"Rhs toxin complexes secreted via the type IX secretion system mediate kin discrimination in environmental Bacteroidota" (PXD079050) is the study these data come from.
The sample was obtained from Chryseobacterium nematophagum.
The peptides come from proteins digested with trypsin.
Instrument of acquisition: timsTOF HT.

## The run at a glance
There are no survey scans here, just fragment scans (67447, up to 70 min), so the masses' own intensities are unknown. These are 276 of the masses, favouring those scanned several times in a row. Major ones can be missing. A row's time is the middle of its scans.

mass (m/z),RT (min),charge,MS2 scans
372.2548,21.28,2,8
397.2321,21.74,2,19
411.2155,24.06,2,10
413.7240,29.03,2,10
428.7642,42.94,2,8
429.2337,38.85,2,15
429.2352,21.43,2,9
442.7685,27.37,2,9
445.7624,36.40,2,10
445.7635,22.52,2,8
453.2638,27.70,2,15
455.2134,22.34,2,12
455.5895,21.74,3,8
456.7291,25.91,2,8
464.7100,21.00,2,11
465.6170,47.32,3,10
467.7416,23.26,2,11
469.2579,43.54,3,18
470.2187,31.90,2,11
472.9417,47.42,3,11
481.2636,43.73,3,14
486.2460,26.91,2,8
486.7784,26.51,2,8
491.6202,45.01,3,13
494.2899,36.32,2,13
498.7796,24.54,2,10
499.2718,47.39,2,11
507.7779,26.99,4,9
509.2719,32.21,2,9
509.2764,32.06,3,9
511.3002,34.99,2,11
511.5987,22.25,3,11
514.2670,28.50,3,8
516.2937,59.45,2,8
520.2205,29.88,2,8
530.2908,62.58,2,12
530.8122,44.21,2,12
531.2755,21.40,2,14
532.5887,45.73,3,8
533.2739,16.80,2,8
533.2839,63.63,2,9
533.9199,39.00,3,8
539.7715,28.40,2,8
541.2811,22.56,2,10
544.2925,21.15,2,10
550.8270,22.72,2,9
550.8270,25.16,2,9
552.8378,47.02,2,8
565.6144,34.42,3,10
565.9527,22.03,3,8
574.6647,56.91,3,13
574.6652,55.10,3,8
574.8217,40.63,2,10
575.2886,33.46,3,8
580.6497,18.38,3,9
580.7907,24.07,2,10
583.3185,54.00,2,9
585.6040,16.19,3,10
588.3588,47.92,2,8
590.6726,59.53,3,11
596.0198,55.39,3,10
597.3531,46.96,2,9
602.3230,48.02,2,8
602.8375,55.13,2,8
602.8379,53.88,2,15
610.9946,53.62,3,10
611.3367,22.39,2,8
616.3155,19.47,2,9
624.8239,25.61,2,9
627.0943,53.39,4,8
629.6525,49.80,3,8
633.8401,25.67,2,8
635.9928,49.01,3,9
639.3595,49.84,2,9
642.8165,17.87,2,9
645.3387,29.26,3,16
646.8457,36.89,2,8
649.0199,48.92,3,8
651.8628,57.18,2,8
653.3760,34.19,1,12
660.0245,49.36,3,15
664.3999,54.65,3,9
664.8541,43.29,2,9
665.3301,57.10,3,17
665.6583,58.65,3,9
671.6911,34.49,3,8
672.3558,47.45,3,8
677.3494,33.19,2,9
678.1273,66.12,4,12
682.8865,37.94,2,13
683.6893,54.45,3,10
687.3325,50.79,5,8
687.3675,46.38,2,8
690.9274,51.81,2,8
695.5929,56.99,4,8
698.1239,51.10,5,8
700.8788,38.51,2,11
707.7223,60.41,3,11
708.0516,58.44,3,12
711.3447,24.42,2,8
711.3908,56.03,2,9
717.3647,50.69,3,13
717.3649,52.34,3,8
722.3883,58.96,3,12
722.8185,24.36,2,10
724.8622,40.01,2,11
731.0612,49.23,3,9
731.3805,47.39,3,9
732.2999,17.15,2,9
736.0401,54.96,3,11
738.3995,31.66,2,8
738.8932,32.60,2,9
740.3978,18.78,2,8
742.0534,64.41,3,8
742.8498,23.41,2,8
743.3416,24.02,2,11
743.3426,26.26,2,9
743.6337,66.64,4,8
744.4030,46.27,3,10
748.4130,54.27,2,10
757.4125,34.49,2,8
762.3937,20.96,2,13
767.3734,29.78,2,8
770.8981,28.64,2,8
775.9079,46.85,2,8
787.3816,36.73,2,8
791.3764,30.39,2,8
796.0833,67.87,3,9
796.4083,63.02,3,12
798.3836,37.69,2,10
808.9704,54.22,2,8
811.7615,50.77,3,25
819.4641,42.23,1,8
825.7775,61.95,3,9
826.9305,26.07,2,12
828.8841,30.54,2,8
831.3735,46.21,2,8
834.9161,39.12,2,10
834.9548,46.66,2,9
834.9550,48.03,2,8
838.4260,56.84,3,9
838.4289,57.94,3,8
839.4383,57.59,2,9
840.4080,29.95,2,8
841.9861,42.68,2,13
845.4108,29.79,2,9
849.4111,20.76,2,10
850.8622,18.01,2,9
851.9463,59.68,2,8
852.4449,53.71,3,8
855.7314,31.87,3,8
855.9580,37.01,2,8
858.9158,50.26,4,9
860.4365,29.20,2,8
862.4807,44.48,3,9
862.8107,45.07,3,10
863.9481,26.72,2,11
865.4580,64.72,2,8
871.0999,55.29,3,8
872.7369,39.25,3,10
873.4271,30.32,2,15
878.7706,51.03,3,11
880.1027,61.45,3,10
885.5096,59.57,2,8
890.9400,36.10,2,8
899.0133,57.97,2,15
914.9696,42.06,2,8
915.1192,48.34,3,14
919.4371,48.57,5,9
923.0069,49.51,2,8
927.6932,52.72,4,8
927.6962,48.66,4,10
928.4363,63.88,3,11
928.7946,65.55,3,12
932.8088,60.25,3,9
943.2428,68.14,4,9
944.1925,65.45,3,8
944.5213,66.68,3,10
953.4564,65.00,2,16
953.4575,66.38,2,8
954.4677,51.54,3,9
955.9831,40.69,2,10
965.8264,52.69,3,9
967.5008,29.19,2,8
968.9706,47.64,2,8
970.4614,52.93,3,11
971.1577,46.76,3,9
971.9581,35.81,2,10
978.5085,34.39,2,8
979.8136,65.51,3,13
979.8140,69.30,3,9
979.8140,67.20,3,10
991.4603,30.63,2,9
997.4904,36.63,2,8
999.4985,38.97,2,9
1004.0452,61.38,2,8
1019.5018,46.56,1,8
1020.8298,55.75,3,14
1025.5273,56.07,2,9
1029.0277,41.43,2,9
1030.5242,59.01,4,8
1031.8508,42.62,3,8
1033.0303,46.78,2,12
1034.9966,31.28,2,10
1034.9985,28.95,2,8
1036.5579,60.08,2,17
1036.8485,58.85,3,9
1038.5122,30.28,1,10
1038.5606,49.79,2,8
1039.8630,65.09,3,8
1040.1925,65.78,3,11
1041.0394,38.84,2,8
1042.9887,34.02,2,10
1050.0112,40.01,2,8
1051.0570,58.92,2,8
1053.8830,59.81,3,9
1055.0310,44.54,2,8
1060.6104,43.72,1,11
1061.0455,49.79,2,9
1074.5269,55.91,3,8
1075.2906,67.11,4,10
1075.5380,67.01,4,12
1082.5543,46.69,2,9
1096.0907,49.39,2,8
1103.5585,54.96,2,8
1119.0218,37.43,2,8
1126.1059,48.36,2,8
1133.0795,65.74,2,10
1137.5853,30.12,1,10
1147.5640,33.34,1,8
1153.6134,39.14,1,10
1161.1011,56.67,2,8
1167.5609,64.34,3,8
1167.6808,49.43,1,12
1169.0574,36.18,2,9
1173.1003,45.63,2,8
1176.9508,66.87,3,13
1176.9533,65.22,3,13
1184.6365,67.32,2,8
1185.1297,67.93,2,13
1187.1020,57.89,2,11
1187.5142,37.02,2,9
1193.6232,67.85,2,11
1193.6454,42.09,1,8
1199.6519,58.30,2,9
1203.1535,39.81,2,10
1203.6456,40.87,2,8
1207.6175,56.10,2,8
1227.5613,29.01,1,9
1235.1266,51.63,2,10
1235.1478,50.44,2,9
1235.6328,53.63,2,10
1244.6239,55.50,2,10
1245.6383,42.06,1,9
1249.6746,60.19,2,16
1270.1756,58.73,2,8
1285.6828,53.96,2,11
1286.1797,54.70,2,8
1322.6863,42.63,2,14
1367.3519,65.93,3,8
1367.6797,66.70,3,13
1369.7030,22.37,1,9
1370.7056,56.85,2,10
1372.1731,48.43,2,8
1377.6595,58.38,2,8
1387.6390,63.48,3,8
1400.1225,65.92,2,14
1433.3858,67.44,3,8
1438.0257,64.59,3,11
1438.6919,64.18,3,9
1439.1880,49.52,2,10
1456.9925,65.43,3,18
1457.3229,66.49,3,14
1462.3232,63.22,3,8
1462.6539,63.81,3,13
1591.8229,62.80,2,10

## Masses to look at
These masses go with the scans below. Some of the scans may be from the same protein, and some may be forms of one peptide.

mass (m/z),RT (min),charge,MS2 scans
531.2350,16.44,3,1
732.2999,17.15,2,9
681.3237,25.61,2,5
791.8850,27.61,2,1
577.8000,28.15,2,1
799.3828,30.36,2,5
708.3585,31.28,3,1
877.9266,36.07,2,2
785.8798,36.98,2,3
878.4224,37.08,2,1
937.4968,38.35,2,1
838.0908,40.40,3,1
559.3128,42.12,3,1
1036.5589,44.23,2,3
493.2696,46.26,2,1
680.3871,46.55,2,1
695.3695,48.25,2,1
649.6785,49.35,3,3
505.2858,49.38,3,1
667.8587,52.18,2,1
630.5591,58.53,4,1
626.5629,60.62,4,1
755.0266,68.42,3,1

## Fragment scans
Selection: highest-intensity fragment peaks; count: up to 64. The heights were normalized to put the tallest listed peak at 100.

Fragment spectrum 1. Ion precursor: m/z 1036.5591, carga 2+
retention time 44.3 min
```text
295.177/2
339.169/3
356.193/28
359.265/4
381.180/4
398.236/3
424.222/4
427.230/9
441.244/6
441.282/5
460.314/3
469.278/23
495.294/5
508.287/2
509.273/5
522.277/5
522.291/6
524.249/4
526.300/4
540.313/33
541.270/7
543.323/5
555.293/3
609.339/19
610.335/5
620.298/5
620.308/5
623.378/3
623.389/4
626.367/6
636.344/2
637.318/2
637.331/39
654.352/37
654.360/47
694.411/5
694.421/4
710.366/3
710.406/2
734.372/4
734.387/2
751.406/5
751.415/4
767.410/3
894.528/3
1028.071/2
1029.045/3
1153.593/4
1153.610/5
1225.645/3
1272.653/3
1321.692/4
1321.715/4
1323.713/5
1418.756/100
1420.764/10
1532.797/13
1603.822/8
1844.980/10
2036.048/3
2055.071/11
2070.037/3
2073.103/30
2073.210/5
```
Peak assignments: 339.17 is b(3)-NH3; 356.19 is b(3); 359.27 is y(3); 381.18 is internal PPAD; 427.23 is internal QIAN; 441.24 is internal QQIA; 441.28 is a(4); 460.31 is y(4); 469.28 is b(4); 540.31 is b(5); 623.38 is y(5); 626.37 is a(6); 636.34 is b(6)-H2O; 637.33 is b(6)-NH3; 654.36 is b(6); 694.41 is y(6); 734.39 is b(7)-NH3; 751.41 is b(7); 894.53 is y(8); 1153.61 is y(11); 1321.69 is y(13); 1418.76 is y(14); 1532.80 is y(15); 1603.82 is y(16); 1844.98 is y(18)
Likeliest peptide: VQQIANPPADGSSIAYTLVK
Assignment confidence: medium, 75%
Other possibilities: none

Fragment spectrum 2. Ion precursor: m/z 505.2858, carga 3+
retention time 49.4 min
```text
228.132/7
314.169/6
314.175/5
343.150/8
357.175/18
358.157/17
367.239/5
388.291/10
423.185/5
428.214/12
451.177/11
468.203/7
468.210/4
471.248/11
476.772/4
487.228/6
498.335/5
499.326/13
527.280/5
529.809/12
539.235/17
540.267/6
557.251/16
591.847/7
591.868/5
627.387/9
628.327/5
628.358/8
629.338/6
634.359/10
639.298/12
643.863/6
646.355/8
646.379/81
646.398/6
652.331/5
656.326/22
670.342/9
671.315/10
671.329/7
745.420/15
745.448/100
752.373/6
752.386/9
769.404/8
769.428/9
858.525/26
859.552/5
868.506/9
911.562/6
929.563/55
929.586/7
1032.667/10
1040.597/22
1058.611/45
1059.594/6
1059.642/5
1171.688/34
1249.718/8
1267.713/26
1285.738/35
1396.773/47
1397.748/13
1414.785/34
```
Peak assignments: 228.13 is internal NL; 314.17 is internal LEA; 357.18 is internal ENL; 388.29 is y(3); 428.21 is internal NLEA; 471.25 is internal LVEE; 499.33 is y(4)-H2O; 529.81 is y(9)^2; 628.33 is a(6); 628.36 is y(5)-H2O; 634.36 is y(11)-H2O^2; 639.30 is b(6)-NH3; 646.38 is y(5); 656.33 is b(6); 745.45 is y(6); 752.39 is b(7)-NH3; 769.40 is b(7); 858.53 is y(7); 911.56 is y(8)-H2O; 929.56 is y(8); 1040.60 is y(9)-H2O; 1058.61 is y(9); 1171.69 is y(10); 1267.71 is y(11)-H2O; 1285.74 is y(11); 1396.77 is y(12)-H2O; 1397.75 is y(12)-NH3; 1414.79 is y(12)
Likeliest peptide: VENLEALVEELKK
Assignment confidence: high, 99%
Other possibilities: none

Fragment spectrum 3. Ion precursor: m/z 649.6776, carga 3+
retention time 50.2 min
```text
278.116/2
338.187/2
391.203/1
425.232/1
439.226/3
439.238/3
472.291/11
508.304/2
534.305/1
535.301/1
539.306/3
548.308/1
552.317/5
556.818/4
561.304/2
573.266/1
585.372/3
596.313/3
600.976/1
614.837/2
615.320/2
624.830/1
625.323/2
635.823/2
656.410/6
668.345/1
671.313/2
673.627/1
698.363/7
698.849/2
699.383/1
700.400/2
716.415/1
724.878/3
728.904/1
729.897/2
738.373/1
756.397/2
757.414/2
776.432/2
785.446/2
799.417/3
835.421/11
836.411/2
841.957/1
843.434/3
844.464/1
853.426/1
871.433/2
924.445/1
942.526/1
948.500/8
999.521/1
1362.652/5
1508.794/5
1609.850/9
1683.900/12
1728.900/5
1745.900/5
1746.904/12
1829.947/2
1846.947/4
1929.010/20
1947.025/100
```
Peak assignments: no assignments
Likeliest peptide: no peptide assigned

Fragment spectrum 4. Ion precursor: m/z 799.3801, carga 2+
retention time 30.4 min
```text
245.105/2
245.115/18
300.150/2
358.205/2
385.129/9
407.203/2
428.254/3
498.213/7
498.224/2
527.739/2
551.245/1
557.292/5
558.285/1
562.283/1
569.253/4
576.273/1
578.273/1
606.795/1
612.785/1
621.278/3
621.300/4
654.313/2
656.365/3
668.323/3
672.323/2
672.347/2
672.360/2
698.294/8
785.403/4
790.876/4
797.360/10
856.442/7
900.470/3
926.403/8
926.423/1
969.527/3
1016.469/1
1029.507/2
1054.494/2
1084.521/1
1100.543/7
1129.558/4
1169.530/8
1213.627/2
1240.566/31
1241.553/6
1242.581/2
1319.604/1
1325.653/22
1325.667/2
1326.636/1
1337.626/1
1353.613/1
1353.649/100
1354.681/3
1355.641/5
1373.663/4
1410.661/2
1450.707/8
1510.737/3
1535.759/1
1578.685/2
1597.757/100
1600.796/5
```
Peak assignments: 245.12 is y(2); 385.13 is b(3); 428.25 is internal KDAI; 498.21 is b(4); 551.25 is b(5)-H2O; 569.25 is b(5); 668.32 is b(12)-H2O^2; 672.36 is y(6); 698.29 is b(6); 790.88 is precursor-NH3^2; 797.36 is b(7); 900.47 is y(8); 926.40 is b(8); 1029.51 is y(9); 1054.49 is b(9); 1100.54 is y(10); 1169.53 is b(10); 1213.63 is y(11); 1240.57 is b(11); 1325.65 is a(12); 1353.65 is b(12); 1355.64 is y(12)-H2O; 1373.66 is y(12); 1450.71 is b(13); 1510.74 is y(13); 1597.76 is precursor
Likeliest peptide: SHC(+57.02)IAEVEKDAIPE
Assignment confidence: high, 99%
Other possibilities: none

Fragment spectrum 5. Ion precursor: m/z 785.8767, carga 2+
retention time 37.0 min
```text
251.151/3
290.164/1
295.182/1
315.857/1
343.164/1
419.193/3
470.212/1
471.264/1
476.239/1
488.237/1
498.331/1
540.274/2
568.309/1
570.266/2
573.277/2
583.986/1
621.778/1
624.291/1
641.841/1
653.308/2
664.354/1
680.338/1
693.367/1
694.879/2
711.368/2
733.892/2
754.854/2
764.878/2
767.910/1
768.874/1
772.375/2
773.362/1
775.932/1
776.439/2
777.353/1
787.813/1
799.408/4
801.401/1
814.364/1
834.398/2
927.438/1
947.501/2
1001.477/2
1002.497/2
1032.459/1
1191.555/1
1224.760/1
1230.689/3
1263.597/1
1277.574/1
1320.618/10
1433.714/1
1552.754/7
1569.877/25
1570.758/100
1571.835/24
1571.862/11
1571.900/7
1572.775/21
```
Peak assignments: 251.15 is b(2); 290.16 is b(3)-H2O; 570.27 is b(5); 653.31 is b(6)-H2O; 772.38 is b(7); 777.35 is precursor-NH3^2; 799.41 is y(7); 1001.48 is y(9); 1032.46 is b(9); 1263.60 is y(11); 1277.57 is b(12); 1320.62 is y(12); 1433.71 is y(13); 1570.76 is precursor
Likeliest peptide: HLGFDTTPYGTSFK
Assignment confidence: fairly high, 90%
Other possibilities: none

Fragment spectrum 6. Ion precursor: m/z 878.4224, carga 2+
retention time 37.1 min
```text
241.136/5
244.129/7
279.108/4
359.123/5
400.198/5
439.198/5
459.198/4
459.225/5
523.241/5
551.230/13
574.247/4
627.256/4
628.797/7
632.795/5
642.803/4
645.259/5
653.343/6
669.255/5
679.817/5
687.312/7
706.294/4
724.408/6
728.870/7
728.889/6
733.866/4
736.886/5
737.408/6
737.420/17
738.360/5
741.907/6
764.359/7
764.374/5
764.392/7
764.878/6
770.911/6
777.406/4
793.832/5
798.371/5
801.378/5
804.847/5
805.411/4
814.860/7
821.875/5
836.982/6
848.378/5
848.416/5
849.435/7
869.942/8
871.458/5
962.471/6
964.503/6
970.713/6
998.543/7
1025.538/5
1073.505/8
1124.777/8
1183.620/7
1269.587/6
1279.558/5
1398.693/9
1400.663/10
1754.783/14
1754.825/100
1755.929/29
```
Peak assignments: 669.26 is b(6)-H2O; 737.42 is y(6); 764.37 is y(13)^2; 764.88 is y(13)^2 13C; 998.54 is y(8); 1183.62 is y(10); 1398.69 is y(12)
Likeliest peptide: NNQ(+0.98)SQNANFQFTTLK
Assignment confidence: very low, 25%
Other possibilities: N(+0.98)NQSQNANFQFTTLK - very low, 20%; NN(+0.98)QSQNANFQFTTLK - very low, 10%; NNQSQNANFQFTTLK isolated at M+1 - very low, 5%

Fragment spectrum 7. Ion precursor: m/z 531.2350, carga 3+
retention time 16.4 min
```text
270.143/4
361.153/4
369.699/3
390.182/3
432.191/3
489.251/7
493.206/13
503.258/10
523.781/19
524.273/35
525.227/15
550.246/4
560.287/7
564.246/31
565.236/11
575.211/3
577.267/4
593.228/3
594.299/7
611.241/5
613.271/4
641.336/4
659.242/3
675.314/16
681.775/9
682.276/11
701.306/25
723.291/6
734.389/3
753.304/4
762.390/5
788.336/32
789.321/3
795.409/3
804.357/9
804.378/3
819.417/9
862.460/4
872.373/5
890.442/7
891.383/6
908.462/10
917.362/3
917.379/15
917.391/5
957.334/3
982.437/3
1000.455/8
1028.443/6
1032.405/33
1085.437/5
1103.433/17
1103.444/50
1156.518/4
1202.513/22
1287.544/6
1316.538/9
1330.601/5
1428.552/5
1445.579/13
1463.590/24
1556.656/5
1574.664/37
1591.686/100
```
Peak assignments: 361.15 is internal TC(+57.02)V; 390.18 is b(3); 432.19 is internal TC(+57.02)VA; 489.25 is b(4); 493.21 is y(4); 525.23 is precursor-H2O^3; 550.25 is b(10)^2; 560.29 is b(5); 564.25 is y(5); 675.31 is b(6); 681.78 is y(12)^2; 682.28 is y(12)^2 13C; 701.31 is y(6); 723.29 is b(13)^2; 788.34 is y(7); 804.36 is b(7); 891.38 is b(8); 917.38 is y(8); 1000.46 is a(9); 1028.44 is b(9); 1032.41 is y(9); 1085.44 is y(10)-H2O; 1103.44 is y(10); 1202.51 is y(11); 1316.54 is b(12); 1428.55 is b(13)-NH3; 1445.58 is b(13); 1463.59 is y(13); 1591.69 is precursor
Likeliest peptide: KTC(+57.02)VADESHAGC(+57.02)EK
Assignment confidence: high, 99%
Other possibilities: none

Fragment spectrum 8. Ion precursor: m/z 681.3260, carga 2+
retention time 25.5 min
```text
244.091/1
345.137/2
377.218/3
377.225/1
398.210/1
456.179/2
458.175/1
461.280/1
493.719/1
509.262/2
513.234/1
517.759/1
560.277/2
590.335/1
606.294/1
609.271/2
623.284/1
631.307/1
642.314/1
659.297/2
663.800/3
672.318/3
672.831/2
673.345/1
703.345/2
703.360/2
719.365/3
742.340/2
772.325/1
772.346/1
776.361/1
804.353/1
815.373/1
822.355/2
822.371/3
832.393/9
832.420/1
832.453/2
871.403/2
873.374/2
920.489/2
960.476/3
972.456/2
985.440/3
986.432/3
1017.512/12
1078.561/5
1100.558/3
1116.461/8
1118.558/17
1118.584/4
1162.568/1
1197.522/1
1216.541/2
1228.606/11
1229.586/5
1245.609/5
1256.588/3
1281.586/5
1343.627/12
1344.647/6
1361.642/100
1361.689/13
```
Peak assignments: 244.09 is b(2); 345.14 is b(3); 377.22 is y(3); 458.18 is internal YYM; 509.26 is y(8)^2; 513.23 is b(5)-NH3; 659.30 is b(6); 672.32 is precursor-H2O^2; 703.35 is y(5); 804.35 is b(7)-H2O; 815.37 is y(6)-NH3; 822.36 is b(7); 832.39 is y(6); 960.48 is y(7); 985.44 is b(8); 1017.51 is y(8); 1100.56 is y(9)-H2O; 1116.46 is b(9); 1118.56 is y(9); 1197.52 is b(10)-H2O; 1228.61 is y(10)-H2O; 1229.59 is y(10)-NH3; 1361.64 is precursor
Likeliest peptide: DQTGKEYYMVK
Assignment confidence: high, 99%
Other possibilities: none

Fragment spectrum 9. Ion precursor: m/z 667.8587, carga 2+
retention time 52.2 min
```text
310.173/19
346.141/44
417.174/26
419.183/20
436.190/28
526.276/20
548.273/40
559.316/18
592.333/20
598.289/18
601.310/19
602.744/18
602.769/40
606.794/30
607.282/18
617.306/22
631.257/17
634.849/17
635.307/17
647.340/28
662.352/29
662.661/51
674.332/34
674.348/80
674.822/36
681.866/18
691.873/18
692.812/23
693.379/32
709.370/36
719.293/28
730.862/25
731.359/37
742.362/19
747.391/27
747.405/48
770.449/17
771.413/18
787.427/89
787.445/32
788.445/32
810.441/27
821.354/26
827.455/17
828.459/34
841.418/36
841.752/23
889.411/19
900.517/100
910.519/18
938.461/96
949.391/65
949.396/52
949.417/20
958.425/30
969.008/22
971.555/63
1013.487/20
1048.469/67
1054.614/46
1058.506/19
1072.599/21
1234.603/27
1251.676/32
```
Peak assignments: 346.14 is b(3)-H2O; 417.17 is b(4)-H2O; 548.27 is b(5); 559.32 is y(5); 674.35 is y(6); 787.43 is y(7); 900.52 is y(8); 971.56 is y(9); 1072.60 is y(10)
Likeliest peptide: DFTAIIDNAINK
Assignment confidence: high, 99%
Other possibilities: none

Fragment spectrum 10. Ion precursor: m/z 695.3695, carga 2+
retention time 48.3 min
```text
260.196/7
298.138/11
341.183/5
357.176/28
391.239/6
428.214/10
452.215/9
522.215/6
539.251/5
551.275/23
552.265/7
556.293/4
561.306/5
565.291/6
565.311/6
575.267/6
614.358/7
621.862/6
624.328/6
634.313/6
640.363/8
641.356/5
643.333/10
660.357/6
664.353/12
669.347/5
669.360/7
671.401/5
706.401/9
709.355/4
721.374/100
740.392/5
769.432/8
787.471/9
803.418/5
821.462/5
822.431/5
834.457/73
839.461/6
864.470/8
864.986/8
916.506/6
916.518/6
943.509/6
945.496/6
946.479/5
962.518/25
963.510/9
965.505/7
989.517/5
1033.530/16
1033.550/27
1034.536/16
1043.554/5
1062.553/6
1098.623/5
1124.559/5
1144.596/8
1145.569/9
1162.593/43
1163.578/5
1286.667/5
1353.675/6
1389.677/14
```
Peak assignments: 260.20 is y(2); 357.18 is b(3); 391.24 is y(3); 428.21 is b(4); 539.25 is b(5)-NH3; 551.28 is y(4); 664.35 is y(5); 669.36 is b(6); 709.36 is b(7)-NH3; 721.37 is y(6); 821.46 is b(8)-H2O; 822.43 is b(8)-NH3; 834.46 is y(7); 839.46 is b(8); 945.50 is y(8)-NH3; 962.52 is y(8); 1033.55 is y(9); 1144.60 is y(10)-H2O; 1145.57 is y(10)-NH3; 1162.59 is y(10)
Likeliest peptide: NLEAQLGIC(+57.02)MLK
Assignment confidence: high, 99%
Other possibilities: none

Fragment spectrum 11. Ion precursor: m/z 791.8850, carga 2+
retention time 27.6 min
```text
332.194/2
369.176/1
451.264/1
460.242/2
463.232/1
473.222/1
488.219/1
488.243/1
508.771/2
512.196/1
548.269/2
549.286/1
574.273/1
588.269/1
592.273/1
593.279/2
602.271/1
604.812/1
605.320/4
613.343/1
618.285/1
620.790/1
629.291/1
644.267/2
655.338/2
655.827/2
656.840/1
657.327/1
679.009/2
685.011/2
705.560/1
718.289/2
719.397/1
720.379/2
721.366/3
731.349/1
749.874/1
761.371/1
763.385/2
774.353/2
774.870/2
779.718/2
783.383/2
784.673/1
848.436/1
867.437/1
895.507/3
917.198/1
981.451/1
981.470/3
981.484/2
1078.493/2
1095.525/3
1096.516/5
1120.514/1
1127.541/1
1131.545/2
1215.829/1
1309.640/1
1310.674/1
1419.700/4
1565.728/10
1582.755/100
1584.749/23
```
Peak assignments: 332.19 is y(3); 460.24 is a(5); 463.23 is y(4); 488.24 is b(5); 548.27 is y(9)^2; 574.27 is y(5)-H2O; 592.27 is y(5); 602.27 is b(6); 604.81 is y(10)^2; 655.34 is y(11)^2; 720.38 is y(6); 867.44 is y(7); 981.48 is y(8); 1078.49 is y(9)-NH3; 1095.53 is y(9); 1120.51 is b(10); 1309.64 is y(11); 1582.76 is precursor
Likeliest peptide: SGQ(+0.98)TLNNFKEMQGK
Assignment confidence: medium, 80%
Other possibilities: none

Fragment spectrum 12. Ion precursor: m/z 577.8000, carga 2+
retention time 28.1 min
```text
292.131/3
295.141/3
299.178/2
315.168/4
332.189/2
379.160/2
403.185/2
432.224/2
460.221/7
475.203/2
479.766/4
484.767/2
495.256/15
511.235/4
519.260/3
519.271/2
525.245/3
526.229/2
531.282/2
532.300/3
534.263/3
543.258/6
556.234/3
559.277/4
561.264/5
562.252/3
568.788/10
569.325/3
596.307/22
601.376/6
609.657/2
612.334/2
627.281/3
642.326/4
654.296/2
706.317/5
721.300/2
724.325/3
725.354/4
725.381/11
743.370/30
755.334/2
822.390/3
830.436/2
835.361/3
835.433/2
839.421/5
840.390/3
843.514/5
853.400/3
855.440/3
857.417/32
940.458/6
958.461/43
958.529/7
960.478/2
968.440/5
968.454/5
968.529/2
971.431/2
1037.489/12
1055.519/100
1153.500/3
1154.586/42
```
Peak assignments: 292.13 is internal YQ; 315.17 is y(3)-NH3; 332.19 is y(3); 460.22 is internal PTNF; 495.26 is y(4); 519.26 is y(9)-H2O^2; 526.23 is internal NFTY; 559.28 is b(5); 561.26 is internal PTNFT; 568.79 is precursor-H2O^2; 596.31 is y(5); 642.33 is b(6)-H2O; 724.33 is internal PTNFTY; 725.35 is y(6)-H2O; 743.37 is y(6); 840.39 is y(7)-NH3; 857.42 is y(7); 940.46 is y(8)-H2O; 958.46 is y(8); 1037.49 is y(9)-H2O; 1055.52 is y(9); 1154.59 is precursor
Likeliest peptide: VPTNFTYQGK
Assignment confidence: high, 99%
Other possibilities: none

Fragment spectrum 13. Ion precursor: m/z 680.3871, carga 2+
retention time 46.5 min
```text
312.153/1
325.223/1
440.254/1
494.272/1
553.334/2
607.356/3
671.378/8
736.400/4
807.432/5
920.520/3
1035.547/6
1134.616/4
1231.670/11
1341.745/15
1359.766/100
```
Peak assignments: 312.15 is internal PVD; 325.22 is b(3); 440.25 is b(4); 494.27 is y(4); 553.33 is b(5); 607.36 is y(5); 671.38 is precursor-H2O^2; 736.40 is y(6); 807.43 is y(7); 920.52 is y(8); 1035.55 is y(9); 1134.62 is y(10); 1231.67 is y(11); 1359.77 is precursor
Likeliest peptide: KPVDLAEIFTAR
Assignment confidence: high, 99%
Other possibilities: none

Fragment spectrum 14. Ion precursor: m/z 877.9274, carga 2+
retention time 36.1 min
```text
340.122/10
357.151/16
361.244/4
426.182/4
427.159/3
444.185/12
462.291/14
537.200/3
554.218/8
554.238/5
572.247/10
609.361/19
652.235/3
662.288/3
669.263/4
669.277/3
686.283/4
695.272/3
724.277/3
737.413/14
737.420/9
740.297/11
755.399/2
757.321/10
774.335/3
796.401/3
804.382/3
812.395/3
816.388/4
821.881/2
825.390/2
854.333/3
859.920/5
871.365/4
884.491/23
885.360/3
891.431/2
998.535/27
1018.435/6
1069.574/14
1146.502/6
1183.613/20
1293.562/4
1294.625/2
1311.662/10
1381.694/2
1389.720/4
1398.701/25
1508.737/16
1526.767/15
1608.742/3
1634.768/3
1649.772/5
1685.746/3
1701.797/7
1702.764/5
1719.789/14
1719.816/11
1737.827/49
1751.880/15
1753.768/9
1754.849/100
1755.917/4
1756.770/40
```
Peak assignments: 340.12 is b(3)-NH3; 357.15 is b(3); 361.24 is y(3); 427.16 is b(4)-NH3; 444.19 is b(4); 462.29 is y(4); 554.24 is b(5)-H2O; 572.25 is b(5); 609.36 is y(5); 669.26 is b(6)-NH3; 686.28 is b(6); 737.42 is y(6); 740.30 is b(7)-NH3; 757.32 is b(7); 812.40 is y(14)-NH3^2; 854.33 is b(8)-NH3; 871.37 is b(8); 884.49 is y(7); 998.54 is y(8); 1018.44 is b(9); 1069.57 is y(9); 1146.50 is b(10); 1183.61 is y(10); 1293.56 is b(11); 1294.63 is y(11)-NH3; 1311.66 is y(11); 1381.69 is y(12)-NH3; 1398.70 is y(12); 1508.74 is y(13)-H2O; 1526.77 is y(13); 1608.74 is b(14); 1754.85 is precursor
Likeliest peptide: NNQSQNANFQFTTLK
Assignment confidence: high, 99%
Other possibilities: none

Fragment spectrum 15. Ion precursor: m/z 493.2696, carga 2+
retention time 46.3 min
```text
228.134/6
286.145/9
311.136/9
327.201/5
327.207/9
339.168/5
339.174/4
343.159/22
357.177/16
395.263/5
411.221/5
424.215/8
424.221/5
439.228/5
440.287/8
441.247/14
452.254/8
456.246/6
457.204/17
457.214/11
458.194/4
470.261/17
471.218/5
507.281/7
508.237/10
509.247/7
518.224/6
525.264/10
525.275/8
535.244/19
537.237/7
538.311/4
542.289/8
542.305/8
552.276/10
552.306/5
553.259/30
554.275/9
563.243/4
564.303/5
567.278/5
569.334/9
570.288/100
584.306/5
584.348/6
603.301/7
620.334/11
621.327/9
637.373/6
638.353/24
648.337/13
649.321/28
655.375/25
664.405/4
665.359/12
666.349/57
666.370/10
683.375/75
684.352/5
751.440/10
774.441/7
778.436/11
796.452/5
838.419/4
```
Peak assignments: no assignments
Likeliest peptide: unassigned

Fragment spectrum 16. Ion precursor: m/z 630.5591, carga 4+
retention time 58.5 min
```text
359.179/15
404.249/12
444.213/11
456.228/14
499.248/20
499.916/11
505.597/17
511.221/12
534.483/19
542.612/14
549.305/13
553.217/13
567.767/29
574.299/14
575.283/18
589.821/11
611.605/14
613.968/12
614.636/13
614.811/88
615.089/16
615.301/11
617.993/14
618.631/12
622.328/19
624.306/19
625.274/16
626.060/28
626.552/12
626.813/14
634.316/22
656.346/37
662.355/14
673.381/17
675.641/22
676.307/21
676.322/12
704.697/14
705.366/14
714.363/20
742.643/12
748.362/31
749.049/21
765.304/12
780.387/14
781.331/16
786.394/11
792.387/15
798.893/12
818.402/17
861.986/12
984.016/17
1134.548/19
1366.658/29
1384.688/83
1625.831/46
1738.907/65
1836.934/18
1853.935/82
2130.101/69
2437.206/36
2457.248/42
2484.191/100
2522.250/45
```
Peak assignments: 359.18 is y(6)-H2O^2; 511.22 is y(9)^2; 542.61 is y(14)^3; 553.22 is b(4); 567.77 is y(10)^2; 615.30 is y(11)-H2O^2; 624.31 is y(11)^2; 626.06 is precursor-H2O^4; 634.32 is y(5); 656.35 is y(17)^3; 748.36 is y(13)-NH3^2; 781.33 is b(6); 792.39 is y(7); 798.89 is b(13)-NH3^2; 984.02 is y(17)^2; 1134.55 is y(10); 1366.66 is y(12)-H2O; 1384.69 is y(12); 1625.83 is y(14); 1738.91 is y(15); 1836.93 is y(16)-NH3; 1853.94 is y(16); 2130.10 is y(18)
Likeliest peptide: M(+15.99)QNYLDLLQHIIDNGTDKTDR
Assignment confidence: high, 99%
Other possibilities: none

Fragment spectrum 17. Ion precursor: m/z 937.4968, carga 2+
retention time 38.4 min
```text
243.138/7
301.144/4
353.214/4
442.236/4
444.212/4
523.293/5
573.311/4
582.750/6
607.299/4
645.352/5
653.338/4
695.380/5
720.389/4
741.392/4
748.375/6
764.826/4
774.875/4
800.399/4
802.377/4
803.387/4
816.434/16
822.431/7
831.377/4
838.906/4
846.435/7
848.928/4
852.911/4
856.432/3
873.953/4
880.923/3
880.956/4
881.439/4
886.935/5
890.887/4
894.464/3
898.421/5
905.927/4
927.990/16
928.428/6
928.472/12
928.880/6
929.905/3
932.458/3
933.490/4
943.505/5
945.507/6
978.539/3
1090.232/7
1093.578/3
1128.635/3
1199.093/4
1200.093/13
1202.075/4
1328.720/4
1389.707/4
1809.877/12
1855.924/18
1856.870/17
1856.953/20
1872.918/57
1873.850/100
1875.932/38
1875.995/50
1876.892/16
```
Peak assignments: 243.14 is b(2); 353.21 is b(3)-H2O; 645.35 is y(6); 816.43 is y(14)^2; 846.44 is b(7); 880.96 is y(15)^2; 928.47 is precursor-H2O^2; 945.51 is b(8); 1328.72 is b(11)
Likeliest peptide: IEKDNFVVFHVVGENK
Assignment confidence: fairly high, 90%
Other possibilities: none

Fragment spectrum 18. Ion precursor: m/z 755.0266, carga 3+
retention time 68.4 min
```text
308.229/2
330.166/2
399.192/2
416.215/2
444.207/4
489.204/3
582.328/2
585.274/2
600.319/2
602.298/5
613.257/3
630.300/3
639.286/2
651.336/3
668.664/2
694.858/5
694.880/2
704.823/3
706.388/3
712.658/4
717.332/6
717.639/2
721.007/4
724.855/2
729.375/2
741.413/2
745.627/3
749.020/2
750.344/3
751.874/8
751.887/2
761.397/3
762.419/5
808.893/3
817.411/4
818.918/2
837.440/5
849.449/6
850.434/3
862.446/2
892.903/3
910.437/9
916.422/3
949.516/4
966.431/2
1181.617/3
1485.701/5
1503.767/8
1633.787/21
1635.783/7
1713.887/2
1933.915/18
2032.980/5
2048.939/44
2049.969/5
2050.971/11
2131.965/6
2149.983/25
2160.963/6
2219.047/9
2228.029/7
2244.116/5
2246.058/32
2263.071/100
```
Peak assignments: 330.17 is b(3); 416.22 is a(4); 444.21 is b(4); 613.26 is b(5)-NH3; 651.34 is y(11)^2; 694.86 is y(12)^2; 704.82 is b(12)-H2O^2; 717.33 is y(18)^3; 749.02 is precursor-H2O^3; 751.87 is y(13)^2; 808.89 is y(14)-NH3^2; 817.41 is y(14)^2; 837.44 is y(7); 910.44 is y(15)^2; 1485.70 is y(13)-NH3; 1633.79 is y(14); 1933.92 is y(16); 2048.94 is y(17); 2131.97 is y(18)-H2O; 2149.98 is y(18); 2263.07 is precursor
Likeliest peptide: LTDNWMNSVDHILDEYLGK
Assignment confidence: high, 99%
Other possibilities: none

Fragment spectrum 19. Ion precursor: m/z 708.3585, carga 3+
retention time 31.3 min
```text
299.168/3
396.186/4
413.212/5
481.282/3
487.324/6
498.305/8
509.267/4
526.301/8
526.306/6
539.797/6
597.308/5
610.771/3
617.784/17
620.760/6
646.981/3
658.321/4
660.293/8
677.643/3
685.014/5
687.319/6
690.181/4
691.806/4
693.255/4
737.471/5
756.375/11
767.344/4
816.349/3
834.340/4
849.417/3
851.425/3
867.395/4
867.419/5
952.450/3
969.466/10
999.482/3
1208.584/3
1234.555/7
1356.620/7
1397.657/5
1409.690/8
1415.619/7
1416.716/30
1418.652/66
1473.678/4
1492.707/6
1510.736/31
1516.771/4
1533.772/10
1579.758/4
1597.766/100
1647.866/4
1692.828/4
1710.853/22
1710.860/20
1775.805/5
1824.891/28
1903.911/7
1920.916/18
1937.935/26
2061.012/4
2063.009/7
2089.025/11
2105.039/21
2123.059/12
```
Peak assignments: 299.17 is b(3); 396.19 is b(4)-NH3; 413.21 is b(4); 487.32 is y(5); 498.31 is a(5); 509.27 is b(5)-NH3; 526.30 is b(5); 539.80 is y(10)^2; 597.31 is y(11)^2; 646.98 is y(18)^3; 737.47 is y(7); 1409.69 is y(13); 1492.71 is y(14)-H2O; 1510.74 is y(14); 1533.77 is y(15)-CH4SO; 1579.76 is y(15)-H2O; 1597.77 is y(15); 1692.83 is y(16)-H2O; 1710.85 is y(16); 1775.81 is b(17)-NH3; 1824.89 is y(17); 1920.92 is y(18)-H2O; 2123.06 is precursor
Likeliest peptide: ALNNLSTTDDHGM(+15.99)HIVGLAK
Assignment confidence: fairly high, 90%
Other possibilities: none

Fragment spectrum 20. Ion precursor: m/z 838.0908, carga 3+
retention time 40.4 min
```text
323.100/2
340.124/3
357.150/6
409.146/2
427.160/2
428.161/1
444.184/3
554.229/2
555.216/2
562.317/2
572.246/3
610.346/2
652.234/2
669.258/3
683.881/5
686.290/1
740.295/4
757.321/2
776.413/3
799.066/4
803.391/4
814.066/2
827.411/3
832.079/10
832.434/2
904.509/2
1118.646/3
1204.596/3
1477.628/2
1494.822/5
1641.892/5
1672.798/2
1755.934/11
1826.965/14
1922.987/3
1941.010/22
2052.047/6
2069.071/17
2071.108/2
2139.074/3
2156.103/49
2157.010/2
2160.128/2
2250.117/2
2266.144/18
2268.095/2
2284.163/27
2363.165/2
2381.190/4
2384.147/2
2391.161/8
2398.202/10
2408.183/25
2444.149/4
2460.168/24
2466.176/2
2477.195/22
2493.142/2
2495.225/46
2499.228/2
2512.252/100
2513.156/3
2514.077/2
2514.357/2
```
Compared with scan 14, the neutral mass is about 757.41 Da heavier. The peaks in common include scan 14's b(3), b(4), b(5), b(6) and b(7). Moved by the same mass: scan 14's y(3) to 1118.65 (y(11) here), y(6) to 1494.82 (y(14) here), y(7) to 1641.89 (y(15) here), y(8) to 1755.93 (y(16) here), y(9) to 1826.97 (y(17) here).
Peak assignments: 340.12 is b(3)-NH3; 357.15 is b(3); 427.16 is b(4)-NH3; 444.18 is b(4); 554.23 is b(5)-H2O; 555.22 is b(5)-NH3; 562.32 is y(6); 572.25 is b(5); 610.35 is y(12)^2; 669.26 is b(6)-NH3; 683.88 is y(13)^2; 686.29 is b(6); 740.30 is b(7)-NH3; 757.32 is b(7); 776.41 is y(8); 832.08 is precursor-H2O^3; 904.51 is y(9); 1118.65 is y(11); 1477.63 is b(13)-H2O; 1494.82 is y(14); 1641.89 is y(15); 1755.93 is y(16); 1826.97 is y(17); 1922.99 is y(18)-H2O; 1941.01 is y(18); 2052.05 is y(19)-NH3; 2069.07 is y(19); 2139.07 is y(20)-NH3; 2156.10 is y(20); 2266.14 is y(21)-H2O; 2284.16 is y(21); 2381.19 is y(22)-NH3; 2398.20 is y(22); 2512.25 is precursor
Likeliest peptide: NNQSQNANFQFTTLKDVGATSVK
Assignment confidence: high, 99%
Other possibilities: none

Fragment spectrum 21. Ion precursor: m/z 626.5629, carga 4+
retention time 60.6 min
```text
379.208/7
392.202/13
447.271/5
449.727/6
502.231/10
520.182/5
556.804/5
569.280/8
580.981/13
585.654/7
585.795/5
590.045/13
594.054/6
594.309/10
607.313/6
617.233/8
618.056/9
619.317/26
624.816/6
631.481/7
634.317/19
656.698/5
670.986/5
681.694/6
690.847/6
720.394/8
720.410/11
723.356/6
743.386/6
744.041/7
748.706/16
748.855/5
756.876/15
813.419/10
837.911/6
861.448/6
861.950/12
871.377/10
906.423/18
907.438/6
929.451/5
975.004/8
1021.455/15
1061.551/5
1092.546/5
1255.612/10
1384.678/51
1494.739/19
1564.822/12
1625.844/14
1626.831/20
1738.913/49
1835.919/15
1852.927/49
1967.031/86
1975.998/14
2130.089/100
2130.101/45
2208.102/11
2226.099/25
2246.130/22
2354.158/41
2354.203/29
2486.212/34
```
Relative to scan 16, this peptide measures about 15.98 Da lighter. The peaks in common include scan 16's y(5), y(12), y(14), y(15) and y(18).
Peak assignments: 379.21 is internal LQH; 502.23 is y(9)-H2O^2; 520.18 is b(4)-NH3; 634.32 is y(5); 748.71 is y(19)^3; 756.88 is y(13)^2; 813.42 is y(14)^2; 861.45 is y(15)-NH3^2; 861.95 is y(15)-NH3^2 13C; 906.42 is y(8); 975.00 is y(17)-H2O^2; 1021.46 is y(9); 1384.68 is y(12); 1494.74 is y(13)-H2O; 1625.84 is y(14); 1738.91 is y(15); 1835.92 is y(16)-H2O; 1967.03 is y(17); 2130.09 is y(18); 2226.10 is y(19)-H2O; 2354.16 is y(20)-H2O
Likeliest peptide: MQNYLDLLQHIIDNGTDKTDR
Assignment confidence: high, 99%
Other possibilities: none

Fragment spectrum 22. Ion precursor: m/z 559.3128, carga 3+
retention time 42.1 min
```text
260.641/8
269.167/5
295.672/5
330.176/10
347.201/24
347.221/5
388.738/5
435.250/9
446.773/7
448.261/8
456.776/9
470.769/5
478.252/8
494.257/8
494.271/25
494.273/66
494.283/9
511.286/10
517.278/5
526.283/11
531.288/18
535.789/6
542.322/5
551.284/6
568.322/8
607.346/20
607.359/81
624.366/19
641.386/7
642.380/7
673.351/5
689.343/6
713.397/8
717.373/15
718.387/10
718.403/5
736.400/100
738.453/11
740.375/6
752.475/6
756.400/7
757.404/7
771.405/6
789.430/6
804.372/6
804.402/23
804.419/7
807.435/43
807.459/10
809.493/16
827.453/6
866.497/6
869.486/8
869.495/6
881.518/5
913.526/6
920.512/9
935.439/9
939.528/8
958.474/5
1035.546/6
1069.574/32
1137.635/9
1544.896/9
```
Relative to scan 13, this peptide measures about 316.16 Da heavier. The peaks in common include scan 13's y(4), y(5), y(6), y(7), y(8) and y(9). Shifted by that mass: that scan's b(3) to 641.39 (b(6) here), b(4) to 756.40 (b(7) here), b(5) to 869.50 (b(8) here).
Peak assignments: 295.67 is y(5)-NH3^2; 330.18 is y(3)-NH3; 347.20 is y(3); 435.25 is b(8)^2; 470.77 is b(9)^2; 494.27 is y(4); 526.28 is b(10)-H2O^2; 542.32 is b(5); 607.36 is y(5); 624.37 is b(6)-NH3; 641.39 is b(6); 718.39 is y(6)-H2O; 736.40 is y(6); 756.40 is b(7); 789.43 is y(7)-H2O; 807.44 is y(7); 869.50 is b(8); 920.51 is y(8); 1035.55 is y(9); 1069.57 is b(10); 1544.90 is y(14)
Likeliest peptide: MGKKPVDLAEIFTAR
Assignment confidence: high, 99%
Other possibilities: none

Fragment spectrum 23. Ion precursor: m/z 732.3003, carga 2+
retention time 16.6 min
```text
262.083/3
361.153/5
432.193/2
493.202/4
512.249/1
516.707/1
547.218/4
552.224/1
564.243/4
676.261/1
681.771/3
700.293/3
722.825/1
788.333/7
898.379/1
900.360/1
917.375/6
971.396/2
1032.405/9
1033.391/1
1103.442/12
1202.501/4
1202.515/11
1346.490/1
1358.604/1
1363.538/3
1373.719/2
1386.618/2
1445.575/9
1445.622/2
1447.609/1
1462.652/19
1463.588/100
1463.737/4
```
Against scan 7, the neutral mass is about 128.10 Da lighter. Shared peaks include scan 7's y(4), y(5), y(7), y(8), y(9), y(10), y(11) and y(12)^2. Shifted by that mass: that scan's b(3) to 262.08 (b(2) here), b(4) to 361.15 (b(3) here), b(5) to 432.19 (b(4) here), b(6) to 547.22 (b(5) here), b(7) to 676.26 (b(6) here).
Peak assignments: 262.08 is b(2); 361.15 is b(3); 432.19 is b(4); 493.20 is y(4); 516.71 is y(9)^2; 547.22 is b(5); 552.22 is y(10)^2; 564.24 is y(5); 676.26 is b(6); 681.77 is y(12)^2; 788.33 is y(7); 900.36 is b(8); 917.38 is y(8); 971.40 is b(9); 1032.41 is y(9); 1103.44 is y(10); 1202.52 is y(11); 1463.59 is precursor
Likeliest peptide: TC(+57.02)VADESHAGC(+57.02)EK
Assignment confidence: high, 99%
Other possibilities: none

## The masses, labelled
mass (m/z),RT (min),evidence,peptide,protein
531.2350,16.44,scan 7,KTC(+57.02)VADESHAGC(+57.02)EK,"ALB of Bos taurus, a contaminant"
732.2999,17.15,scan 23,TC(+57.02)VADESHAGC(+57.02)EK,"ALB of Bos taurus, a contaminant"
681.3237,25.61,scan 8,DQTGKEYYMVK,Aminopeptidase (A0A3M7LC71)
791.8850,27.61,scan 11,SGQ(+0.98)TLNNFKEMQGK (uncertain),"Aminopeptidase (A0A3M7LC71), if the peptide is right"
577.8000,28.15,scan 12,VPTNFTYQGK,Aminopeptidase (A0A3M7LC71)
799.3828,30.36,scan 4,SHC(+57.02)IAEVEKDAIPE,"ALB of Bos taurus, a contaminant"
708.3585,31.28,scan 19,ALNNLSTTDDHGM(+15.99)HIVGLAK,Aminopeptidase (A0A3M7LC71)
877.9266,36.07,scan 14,NNQSQNANFQFTTLK,Aminopeptidase (A0A3M7LC71)
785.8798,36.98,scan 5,HLGFDTTPYGTSFK,VOC family protein (A0A3M7LCT7)
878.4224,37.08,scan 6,NNQ(+0.98)SQNANFQFTTLK (only a guess),"Aminopeptidase (A0A3M7LC71), if the peptide is right"
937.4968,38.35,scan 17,IEKDNFVVFHVVGENK,Uncharacterized protein (A0A3M7THZ0)
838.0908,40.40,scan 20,NNQSQNANFQFTTLKDVGATSVK,Aminopeptidase (A0A3M7LC71)
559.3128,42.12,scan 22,MGKKPVDLAEIFTAR,Aminopeptidase (A0A3M7LC71)
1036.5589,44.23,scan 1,VQQIANPPADGSSIAYTLVK (uncertain),-
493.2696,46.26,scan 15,unknown,-
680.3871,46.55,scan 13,KPVDLAEIFTAR,Aminopeptidase (A0A3M7LC71)
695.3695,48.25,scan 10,NLEAQLGIC(+57.02)MLK,Uncharacterized protein (A0A3M7THZ0)
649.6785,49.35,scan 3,unknown,-
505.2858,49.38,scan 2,VENLEALVEELKK,VOC family protein (A0A3M7LCT7)
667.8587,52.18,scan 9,DFTAIIDNAINK,Aminopeptidase (A0A3M7LC71)
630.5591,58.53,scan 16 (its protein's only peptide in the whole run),M(+15.99)QNYLDLLQHIIDNGTDKTDR,thyA (rests on one peptide)
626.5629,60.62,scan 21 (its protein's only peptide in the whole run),MQNYLDLLQHIIDNGTDKTDR,thyA (rests on one peptide)
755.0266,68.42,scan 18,LTDNWMNSVDHILDEYLGK,Aminopeptidase (A0A3M7LC71)

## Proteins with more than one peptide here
- Scans 2 and 5: 2 peptides of VOC family protein (D1632_09610, A0A3M7LCT7). These scans cover residues 27-40 and 78-90 of its 126 residues.
- Scans 4, 7 and 23: 3 peptides of Albumin (ALB, P02769, Bos taurus), a common contaminant. These scans cover residues 75-88 and 310-323 of its 607 residues.
- Scans 8, 9, 12, 13, 14, 18, 19, 20 and 22: 9 peptides of Aminopeptidase (D1632_08475, A0A3M7LC71). These scans cover residues 31-53, 77-91, 169-197, 251-262 and 320-350 of its 400 residues. Scans 6 and 11 may belong here too.
- Scans 10 and 17: 2 peptides of Uncharacterized protein (D1631_12600, A0A3M7THZ0). These scans cover residues 46-57 and 130-145 of its 203 residues.